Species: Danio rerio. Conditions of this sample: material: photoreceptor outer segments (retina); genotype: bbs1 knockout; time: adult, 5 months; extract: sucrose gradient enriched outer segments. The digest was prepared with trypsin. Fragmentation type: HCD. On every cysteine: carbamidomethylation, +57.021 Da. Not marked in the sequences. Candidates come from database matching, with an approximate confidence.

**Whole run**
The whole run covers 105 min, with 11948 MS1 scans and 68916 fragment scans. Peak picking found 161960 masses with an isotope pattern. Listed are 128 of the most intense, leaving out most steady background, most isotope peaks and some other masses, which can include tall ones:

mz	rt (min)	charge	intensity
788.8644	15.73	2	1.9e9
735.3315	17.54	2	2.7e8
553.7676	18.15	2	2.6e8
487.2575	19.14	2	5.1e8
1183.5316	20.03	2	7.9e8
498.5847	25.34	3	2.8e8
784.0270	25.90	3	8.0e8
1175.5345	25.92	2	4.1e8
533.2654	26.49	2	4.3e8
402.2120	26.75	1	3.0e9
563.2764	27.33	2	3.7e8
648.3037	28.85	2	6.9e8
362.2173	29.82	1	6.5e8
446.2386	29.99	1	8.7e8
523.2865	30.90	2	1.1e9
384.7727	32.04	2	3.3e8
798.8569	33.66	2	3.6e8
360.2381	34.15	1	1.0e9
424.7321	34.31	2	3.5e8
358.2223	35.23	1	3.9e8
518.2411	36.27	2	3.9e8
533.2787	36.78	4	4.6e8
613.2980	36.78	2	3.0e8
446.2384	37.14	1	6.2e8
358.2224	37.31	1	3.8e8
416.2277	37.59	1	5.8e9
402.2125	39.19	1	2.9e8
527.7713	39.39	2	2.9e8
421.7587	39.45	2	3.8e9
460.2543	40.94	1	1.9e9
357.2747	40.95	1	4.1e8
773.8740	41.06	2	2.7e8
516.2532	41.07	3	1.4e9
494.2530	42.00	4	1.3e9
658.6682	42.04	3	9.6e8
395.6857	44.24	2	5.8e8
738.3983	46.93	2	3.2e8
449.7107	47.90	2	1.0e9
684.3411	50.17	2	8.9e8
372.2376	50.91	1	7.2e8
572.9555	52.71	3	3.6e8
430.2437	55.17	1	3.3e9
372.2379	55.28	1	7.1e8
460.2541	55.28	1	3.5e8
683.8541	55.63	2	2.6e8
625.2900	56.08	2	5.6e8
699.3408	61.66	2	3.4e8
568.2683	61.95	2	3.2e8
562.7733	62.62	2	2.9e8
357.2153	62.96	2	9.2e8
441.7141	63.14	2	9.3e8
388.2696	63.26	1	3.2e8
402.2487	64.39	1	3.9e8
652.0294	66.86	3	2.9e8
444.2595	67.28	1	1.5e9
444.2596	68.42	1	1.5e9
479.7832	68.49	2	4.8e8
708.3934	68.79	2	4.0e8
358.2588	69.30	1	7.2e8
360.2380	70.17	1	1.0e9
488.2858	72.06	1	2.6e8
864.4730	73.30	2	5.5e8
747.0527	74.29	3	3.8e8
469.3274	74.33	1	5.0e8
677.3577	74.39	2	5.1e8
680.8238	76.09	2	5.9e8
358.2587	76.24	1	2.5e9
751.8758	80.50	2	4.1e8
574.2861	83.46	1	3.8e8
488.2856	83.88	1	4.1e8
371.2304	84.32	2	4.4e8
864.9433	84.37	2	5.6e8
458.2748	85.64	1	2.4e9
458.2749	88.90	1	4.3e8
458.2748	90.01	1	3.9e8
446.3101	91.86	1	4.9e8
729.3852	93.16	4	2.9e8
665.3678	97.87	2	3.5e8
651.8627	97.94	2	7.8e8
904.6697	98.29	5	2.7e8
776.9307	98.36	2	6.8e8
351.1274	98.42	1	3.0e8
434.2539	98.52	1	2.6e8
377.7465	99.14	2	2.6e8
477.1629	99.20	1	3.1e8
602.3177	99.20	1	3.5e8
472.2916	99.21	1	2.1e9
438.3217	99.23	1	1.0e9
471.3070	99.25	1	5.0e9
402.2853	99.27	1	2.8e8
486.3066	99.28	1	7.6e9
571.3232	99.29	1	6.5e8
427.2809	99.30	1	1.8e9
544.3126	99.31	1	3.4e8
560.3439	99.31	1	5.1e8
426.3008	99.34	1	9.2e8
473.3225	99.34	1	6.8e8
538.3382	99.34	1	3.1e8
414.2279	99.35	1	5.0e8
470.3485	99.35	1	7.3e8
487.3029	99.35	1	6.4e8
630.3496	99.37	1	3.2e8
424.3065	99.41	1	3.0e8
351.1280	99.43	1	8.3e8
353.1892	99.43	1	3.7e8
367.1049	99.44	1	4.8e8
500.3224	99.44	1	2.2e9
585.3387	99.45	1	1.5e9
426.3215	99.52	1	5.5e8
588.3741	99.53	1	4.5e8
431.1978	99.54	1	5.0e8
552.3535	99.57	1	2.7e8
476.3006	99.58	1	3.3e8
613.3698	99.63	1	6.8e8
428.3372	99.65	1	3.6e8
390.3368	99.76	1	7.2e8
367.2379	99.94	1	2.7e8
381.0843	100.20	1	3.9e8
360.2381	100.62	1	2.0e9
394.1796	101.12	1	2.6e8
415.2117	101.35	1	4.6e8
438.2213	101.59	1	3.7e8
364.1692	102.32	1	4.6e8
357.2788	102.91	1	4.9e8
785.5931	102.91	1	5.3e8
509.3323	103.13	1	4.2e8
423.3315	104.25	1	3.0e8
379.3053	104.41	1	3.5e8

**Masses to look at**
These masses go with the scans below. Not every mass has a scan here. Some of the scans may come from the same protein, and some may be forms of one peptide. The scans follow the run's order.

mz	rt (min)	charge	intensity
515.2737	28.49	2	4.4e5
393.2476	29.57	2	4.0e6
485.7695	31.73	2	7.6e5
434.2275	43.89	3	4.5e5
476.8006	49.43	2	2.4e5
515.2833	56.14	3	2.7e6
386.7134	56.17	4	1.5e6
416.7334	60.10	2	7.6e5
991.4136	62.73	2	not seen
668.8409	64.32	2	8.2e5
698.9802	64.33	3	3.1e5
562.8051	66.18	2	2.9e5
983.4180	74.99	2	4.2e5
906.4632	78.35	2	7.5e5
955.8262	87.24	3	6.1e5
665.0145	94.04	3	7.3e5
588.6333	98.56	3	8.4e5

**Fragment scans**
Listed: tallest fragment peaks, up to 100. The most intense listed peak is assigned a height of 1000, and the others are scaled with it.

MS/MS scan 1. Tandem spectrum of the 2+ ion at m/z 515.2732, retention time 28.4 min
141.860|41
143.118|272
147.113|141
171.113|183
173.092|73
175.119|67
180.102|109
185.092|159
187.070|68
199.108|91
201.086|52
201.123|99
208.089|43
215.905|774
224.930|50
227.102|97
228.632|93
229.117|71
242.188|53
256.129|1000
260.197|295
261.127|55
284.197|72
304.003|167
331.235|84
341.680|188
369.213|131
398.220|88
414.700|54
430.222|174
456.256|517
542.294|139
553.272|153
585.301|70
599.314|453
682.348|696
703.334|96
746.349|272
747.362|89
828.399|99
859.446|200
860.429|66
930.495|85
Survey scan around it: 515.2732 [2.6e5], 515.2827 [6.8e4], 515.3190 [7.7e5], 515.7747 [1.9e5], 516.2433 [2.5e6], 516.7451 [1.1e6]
Matches:
1) AVIM(ox)GPPGSGK: 99%
Ion assignments: a2 (143.118), y1 (147.113), b2 (171.113), b3 (284.197), y9-CH4SO++ (398.220), y9++ (430.222), y6 (542.294), b6 (585.301), y7 (599.314), y8-CH4SO (682.348), y8 (746.349)

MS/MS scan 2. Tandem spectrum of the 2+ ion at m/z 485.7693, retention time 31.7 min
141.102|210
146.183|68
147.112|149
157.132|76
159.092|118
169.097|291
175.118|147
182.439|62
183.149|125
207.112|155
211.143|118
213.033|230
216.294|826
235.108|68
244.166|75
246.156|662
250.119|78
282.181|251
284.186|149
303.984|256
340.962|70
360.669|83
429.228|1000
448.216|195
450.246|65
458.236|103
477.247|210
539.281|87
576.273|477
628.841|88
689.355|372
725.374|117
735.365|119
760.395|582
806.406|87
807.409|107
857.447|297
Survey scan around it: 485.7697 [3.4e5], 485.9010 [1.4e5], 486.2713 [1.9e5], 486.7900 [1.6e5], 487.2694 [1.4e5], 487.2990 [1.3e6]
Matches:
1) IPAIQSDAR: 99%
Ion assignments: internal-PA-CO (141.102), internal-PA (169.097), y1 (175.118), a2 (183.149), b2 (211.143), y2 (246.156), b3 (282.181), y8++ (429.228), y4 (448.216), y5 (576.273), y6 (689.355), b7 (725.374), y7 (760.395), y8 (857.447)

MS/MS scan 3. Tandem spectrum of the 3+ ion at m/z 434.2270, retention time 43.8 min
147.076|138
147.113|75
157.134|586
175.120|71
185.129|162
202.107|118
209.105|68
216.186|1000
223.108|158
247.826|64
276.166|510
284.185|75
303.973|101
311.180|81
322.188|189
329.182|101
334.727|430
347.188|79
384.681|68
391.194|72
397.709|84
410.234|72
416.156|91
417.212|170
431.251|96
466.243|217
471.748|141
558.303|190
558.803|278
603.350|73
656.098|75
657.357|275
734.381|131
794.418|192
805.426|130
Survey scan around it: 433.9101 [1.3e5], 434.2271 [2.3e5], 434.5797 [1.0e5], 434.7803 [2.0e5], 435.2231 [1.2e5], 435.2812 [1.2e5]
Matches:
1) SSLAHAMVIDTR: 98%
Ion assignments: a2 (147.076), y1 (175.120), y2 (276.166), y3 (391.194), y8++ (471.748), y5 (603.350), y6 (734.381), y7 (805.426)

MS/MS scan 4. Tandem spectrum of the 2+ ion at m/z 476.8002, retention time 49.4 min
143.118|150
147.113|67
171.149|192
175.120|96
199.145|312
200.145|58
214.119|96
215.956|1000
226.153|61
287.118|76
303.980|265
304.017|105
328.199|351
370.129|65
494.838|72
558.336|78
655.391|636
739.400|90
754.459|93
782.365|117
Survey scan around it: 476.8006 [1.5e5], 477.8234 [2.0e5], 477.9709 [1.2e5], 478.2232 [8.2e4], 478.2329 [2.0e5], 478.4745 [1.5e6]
Matches:
1) VVVPGVVGAR: 85%
Ion assignments: a2 (171.149), y1 (175.120), b2 (199.145), y7++ (328.199), y6 (558.336), y7 (655.391), y8 (754.459)

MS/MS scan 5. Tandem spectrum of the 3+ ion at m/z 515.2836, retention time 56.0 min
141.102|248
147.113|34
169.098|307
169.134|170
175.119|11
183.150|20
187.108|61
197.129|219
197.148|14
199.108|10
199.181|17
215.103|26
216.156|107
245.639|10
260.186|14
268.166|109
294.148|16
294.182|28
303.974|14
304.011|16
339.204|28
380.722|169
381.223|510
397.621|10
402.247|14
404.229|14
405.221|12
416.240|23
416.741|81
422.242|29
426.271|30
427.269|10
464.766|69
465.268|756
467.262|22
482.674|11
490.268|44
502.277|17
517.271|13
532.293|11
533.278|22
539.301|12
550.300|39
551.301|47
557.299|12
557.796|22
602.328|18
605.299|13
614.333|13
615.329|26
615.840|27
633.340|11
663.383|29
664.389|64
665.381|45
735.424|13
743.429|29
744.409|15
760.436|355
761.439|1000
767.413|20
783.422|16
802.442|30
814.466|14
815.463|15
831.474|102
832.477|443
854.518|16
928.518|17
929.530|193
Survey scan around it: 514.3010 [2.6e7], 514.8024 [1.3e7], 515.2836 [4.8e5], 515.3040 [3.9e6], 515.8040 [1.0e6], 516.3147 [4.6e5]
Matches:
1) DVVVQHVHIDGLGR: 90%
Ion assignments: y1 (175.119), a2 (187.108), b2 (215.103), y4 (402.247), y9++ (502.277), y5 (517.271), y10-H2O++ (557.299), y10-NH3++ (557.796), y11++ (615.840), y12++ (665.381), y7 (767.413)
Apparently also in the isolation window: VPAPLQQFK (2+, m/z 514.30): y1 (147.113), b2 (197.129), b3 (268.166), y2 (294.182), y3 (422.242), y4 (550.300), y5 (663.383), y6 (760.436), y7 (831.474)

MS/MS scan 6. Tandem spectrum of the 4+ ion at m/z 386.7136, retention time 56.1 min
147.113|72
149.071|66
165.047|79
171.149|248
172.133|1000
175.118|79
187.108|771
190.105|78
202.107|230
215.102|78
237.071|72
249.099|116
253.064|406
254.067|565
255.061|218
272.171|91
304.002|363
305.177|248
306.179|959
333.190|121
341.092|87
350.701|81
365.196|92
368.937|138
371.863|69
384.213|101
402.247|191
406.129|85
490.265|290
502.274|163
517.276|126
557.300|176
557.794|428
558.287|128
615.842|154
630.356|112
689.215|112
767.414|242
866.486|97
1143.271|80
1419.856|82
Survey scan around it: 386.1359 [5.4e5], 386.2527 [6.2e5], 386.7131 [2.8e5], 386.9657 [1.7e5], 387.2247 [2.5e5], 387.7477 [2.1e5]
The same neutral mass as scan 5, in a different charge state and at about the same time. The peaks in common include that scan's b2, y1, y4, y5, y7, y9++ and y11++.
Matches:
1) DVVVQHVHIDGLGR: 99%
Ion assignments: y1 (175.118), a2 (187.108), b2 (215.102), y12++++ (333.190), internal-VQH (365.196), y7++ (384.213), y4 (402.247), y9++ (502.274), y5 (517.276), y10-H2O++ (557.300), y10-NH3++ (557.794), y11++ (615.842), y6 (630.356), y7 (767.414), y8 (866.486)

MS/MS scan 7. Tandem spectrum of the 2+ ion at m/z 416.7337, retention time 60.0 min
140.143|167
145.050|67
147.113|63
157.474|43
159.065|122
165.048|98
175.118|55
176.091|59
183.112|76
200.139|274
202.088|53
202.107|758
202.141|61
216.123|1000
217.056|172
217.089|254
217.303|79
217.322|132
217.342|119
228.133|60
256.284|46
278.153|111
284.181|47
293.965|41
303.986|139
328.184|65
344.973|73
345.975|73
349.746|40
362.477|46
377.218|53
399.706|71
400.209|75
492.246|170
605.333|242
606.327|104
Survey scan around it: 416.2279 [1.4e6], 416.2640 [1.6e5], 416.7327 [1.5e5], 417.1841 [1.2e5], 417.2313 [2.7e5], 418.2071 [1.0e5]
Matches:
1) NLIDVMK: 98%
Ion assignments: y1 (147.113), a2 (200.139), b2 (228.133), y2 (278.153), y3 (377.218), y4 (492.246), y5 (605.333)

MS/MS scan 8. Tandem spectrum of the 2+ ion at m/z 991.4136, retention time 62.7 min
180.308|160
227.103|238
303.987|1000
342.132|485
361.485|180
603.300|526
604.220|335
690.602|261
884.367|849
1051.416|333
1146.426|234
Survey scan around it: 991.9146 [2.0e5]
Matches:
1) DVPEDFDIDM(ox)DAPETEK: 60%
Ion assignments: internal-PED (342.132), y5 (603.300), y15++ (884.367), y9 (1051.416)

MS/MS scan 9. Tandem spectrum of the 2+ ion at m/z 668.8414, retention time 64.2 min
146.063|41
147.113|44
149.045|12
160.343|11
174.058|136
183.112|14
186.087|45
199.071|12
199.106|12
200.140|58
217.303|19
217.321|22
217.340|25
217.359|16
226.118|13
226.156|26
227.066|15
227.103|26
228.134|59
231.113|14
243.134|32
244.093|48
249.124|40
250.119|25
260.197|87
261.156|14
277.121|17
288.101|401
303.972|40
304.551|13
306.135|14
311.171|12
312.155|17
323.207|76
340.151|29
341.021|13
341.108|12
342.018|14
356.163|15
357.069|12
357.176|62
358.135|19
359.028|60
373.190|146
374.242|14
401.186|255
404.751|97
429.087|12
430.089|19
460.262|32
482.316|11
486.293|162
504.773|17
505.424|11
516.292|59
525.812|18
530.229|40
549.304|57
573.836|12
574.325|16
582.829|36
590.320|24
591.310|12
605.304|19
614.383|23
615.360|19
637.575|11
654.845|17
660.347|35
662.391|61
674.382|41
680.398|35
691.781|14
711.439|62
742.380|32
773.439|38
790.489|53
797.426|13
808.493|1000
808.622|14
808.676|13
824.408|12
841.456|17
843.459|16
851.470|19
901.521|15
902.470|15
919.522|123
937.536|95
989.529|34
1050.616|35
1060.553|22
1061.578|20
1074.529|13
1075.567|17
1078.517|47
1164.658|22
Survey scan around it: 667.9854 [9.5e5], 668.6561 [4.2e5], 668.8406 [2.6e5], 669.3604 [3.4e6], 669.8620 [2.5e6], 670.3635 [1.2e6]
Matches:
1) EFASEVSNVLNK: 90%
Ion assignments: y1 (147.113), a2 (249.124), y2 (261.156), b2 (277.121), y3 (374.242), y6 (674.382), y7 (773.439), y9 (989.529), y10 (1060.553)

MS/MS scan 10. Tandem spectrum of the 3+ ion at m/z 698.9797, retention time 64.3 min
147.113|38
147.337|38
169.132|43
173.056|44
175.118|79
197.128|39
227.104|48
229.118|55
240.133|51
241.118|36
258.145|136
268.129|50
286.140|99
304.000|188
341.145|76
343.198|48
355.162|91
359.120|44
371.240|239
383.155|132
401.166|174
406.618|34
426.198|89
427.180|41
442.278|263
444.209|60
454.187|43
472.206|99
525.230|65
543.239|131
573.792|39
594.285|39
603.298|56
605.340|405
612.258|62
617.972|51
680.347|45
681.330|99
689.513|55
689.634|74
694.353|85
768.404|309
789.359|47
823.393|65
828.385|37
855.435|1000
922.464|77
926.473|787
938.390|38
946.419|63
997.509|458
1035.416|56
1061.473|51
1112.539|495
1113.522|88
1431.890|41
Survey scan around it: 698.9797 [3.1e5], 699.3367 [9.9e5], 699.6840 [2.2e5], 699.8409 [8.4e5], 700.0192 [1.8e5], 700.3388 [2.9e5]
Matches:
1) KDVPEDFDIDMDAPETEK isolated at M+1: 80%
Ion assignments: y1 (147.113), b2-NH3 (227.104), y2-H2O (258.145), b3 (343.198), y5 (603.298), y7 (789.359), b8 (946.419), y9 (1035.416)

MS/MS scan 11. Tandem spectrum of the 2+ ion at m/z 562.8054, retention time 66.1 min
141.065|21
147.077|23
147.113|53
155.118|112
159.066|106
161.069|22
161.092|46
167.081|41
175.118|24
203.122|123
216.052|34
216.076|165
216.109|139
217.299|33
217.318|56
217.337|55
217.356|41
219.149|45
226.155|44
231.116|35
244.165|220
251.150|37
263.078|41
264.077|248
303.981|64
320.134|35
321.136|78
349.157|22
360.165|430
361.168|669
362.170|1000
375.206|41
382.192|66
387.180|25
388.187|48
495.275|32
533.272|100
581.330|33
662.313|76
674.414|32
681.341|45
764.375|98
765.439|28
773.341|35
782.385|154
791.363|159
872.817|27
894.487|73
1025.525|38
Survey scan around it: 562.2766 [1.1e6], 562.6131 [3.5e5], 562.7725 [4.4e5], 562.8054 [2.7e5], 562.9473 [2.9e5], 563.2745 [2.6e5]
Matches:
1) VMEALSLYAK: 95%
Ion assignments: y1 (147.113), a2 (203.122), b2 (231.116), b3 (360.165), y5 (581.330), y7 (765.439), y8 (894.487), y9 (1025.525)
Apparently also in the isolation window: LMHLADTIEEGTMPK (3+, m/z 562.61): y2 (244.165), y3 (375.206), b3 (382.192), b4 (495.275), y5 (533.272), y6 (662.313), b6 (681.341), b7 (782.385), y7 (791.363)

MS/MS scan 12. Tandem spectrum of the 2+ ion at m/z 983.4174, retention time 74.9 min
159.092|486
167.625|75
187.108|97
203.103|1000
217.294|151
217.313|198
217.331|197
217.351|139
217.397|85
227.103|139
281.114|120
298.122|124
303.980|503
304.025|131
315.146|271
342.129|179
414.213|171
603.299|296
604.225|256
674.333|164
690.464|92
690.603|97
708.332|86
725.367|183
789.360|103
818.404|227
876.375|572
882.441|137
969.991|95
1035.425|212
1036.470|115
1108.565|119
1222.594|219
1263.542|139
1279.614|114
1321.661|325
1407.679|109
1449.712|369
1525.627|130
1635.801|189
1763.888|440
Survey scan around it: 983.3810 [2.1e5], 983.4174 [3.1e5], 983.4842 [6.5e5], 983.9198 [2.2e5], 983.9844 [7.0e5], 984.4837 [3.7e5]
Matches:
1) DVPEDFDIDMDAPETEK: 90%
Ion assignments: a2 (187.108), y5 (603.299), y6 (674.333), y7 (789.360), y15++ (876.375), y9 (1035.425), y11 (1263.542), y13 (1525.627)

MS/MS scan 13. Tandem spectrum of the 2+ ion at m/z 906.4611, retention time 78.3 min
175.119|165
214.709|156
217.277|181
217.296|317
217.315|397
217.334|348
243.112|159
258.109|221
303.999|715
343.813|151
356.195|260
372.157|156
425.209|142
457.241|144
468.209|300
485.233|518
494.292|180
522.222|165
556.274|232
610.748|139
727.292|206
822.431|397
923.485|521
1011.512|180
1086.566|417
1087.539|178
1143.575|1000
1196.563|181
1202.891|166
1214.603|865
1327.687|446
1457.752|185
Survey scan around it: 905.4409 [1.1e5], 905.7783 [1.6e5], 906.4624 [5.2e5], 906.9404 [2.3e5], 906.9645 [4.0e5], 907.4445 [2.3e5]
Matches:
1) INQELAGYTGGDVSFLK: 99%
Ion assignments: internal-QE (258.109), b3 (356.195), a4 (457.241), b4-NH3 (468.209), b4 (485.233), y4 (494.292), y8 (822.431), y9 (923.485), y10 (1086.566), y11 (1143.575), y12 (1214.603), y13 (1327.687)

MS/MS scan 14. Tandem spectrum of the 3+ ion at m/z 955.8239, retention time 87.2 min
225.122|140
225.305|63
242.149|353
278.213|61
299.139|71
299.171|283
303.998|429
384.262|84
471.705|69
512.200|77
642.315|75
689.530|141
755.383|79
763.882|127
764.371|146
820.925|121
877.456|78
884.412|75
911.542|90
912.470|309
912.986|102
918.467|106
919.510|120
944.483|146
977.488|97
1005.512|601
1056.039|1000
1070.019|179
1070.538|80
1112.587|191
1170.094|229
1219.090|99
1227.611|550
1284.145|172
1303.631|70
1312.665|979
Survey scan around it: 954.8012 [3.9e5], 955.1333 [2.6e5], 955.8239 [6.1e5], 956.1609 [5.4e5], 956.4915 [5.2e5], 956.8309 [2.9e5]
Matches:
1) IQGLDDITGEALIQQEDDRPEALVAR: 90%
Ion assignments: b2-NH3 (225.122), b2 (242.149), b3 (299.171), b6 (642.315), b7 (755.383), y13++ (763.882), y8 (911.542), y16++ (912.470), y18++ (1005.512), y19++ (1056.039), y20++ (1112.587), y21++ (1170.094), y22-NH3++ (1219.090), y22++ (1227.611), y23++ (1284.145), y24++ (1312.665)

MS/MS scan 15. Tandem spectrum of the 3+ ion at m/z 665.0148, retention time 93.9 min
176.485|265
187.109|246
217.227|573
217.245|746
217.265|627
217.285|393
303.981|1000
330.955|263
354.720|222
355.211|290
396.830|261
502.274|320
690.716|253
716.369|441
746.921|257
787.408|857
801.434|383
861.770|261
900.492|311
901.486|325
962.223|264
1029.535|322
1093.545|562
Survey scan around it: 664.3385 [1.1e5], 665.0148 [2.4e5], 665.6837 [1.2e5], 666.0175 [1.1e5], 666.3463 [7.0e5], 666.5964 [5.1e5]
Matches:
1) TKEDILTYEIADVFHAK: 90%
Ion assignments: y3 (355.211), y4 (502.274), y6 (716.369), y7 (787.408), b7 (801.434), y8 (900.492), y9 (1029.535), b9 (1093.545)

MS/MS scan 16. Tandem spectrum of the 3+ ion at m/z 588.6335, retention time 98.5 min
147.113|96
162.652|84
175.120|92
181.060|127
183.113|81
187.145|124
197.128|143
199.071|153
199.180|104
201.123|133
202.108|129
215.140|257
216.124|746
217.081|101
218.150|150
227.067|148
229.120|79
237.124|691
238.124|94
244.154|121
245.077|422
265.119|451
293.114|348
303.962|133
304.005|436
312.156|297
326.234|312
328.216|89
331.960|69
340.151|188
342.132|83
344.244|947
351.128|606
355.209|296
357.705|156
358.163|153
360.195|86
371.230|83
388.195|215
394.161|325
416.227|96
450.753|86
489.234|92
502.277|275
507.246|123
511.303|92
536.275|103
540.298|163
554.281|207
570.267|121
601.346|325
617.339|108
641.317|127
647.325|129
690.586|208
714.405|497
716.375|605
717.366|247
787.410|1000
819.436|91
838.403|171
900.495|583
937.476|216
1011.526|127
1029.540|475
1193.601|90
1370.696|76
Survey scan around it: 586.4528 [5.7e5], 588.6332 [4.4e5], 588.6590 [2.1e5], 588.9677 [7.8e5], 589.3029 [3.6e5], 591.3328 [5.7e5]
Relative to scan 15, the neutral mass is about 229.14 Da lighter. Shared peaks include scan 15's y3, y4, y6, y7, y8 and y9.
Matches:
1) EDILTYEIADVFHAK: 99%
Ion assignments: y1 (147.113), y2-NH3 (201.123), a2 (217.081), y2 (218.150), b2-H2O (227.067), b2 (245.077), b3-H2O (340.151), y3 (355.209), b3 (358.163), internal-TYE (394.161), y8++ (450.753), y4 (502.277), internal-LTYE (507.246), b5-H2O (554.281), y5 (601.346), y11++ (647.325), y6 (716.375), y7 (787.410), y8 (900.495), y9-H2O (1011.526), y9 (1029.540)

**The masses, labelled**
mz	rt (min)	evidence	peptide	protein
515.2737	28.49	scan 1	AVIM(ox)GPPGSGK	ak4
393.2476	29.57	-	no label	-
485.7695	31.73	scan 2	IPAIQSDAR	ak4
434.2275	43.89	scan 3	SSLAHAMVIDTR	samm50a
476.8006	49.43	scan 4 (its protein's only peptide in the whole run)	VVVPGVVGAR	suox (rests on one peptide)
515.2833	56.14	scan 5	DVVVQHVHIDGLGR	samm50a
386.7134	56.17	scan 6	DVVVQHVHIDGLGR	samm50a
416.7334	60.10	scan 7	NLIDVMK	samm50a
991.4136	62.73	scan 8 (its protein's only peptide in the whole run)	DVPEDFDIDM(ox)DAPETEK (uncertain)	pcp4b, if the peptide is right (rests on one peptide)
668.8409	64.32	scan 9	EFASEVSNVLNK	stam
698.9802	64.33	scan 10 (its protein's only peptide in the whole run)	KDVPEDFDIDMDAPETEK isolated at M+1 (uncertain)	pcp4b, if the peptide is right (rests on one peptide)
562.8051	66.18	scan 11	VMEALSLYAK	stam
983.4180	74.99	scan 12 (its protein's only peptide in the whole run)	DVPEDFDIDMDAPETEK	pcp4b (rests on one peptide)
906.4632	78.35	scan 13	INQELAGYTGGDVSFLK	samm50a
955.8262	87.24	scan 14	IQGLDDITGEALIQQEDDRPEALVAR	ak4
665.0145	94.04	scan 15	TKEDILTYEIADVFHAK	samm50a
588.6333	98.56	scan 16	EDILTYEIADVFHAK	samm50a

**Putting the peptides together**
- Scans 1, 2 and 14: 3 peptides of Adenylate kinase 4, mitochondrial (ak4, Q6NUY0). These scans cover residues 7-17, 144-169 and 213-221 of its 226 residues.
- Scans 3, 5, 6, 7, 13, 15 and 16: 6 peptides of Sorting and assembly machinery component 50 homolog A (samm50a, Q803G5). These scans cover residues 44-81, 256-267 and 281-297 of its 469 residues.
- Scans 9 and 11: 2 peptides of Signal transducing adaptor molecule (SH3 domain and ITAM motif) 1 (stam, A5PMY5). These scans cover residues 88-99 and 366-375 of its 516 residues.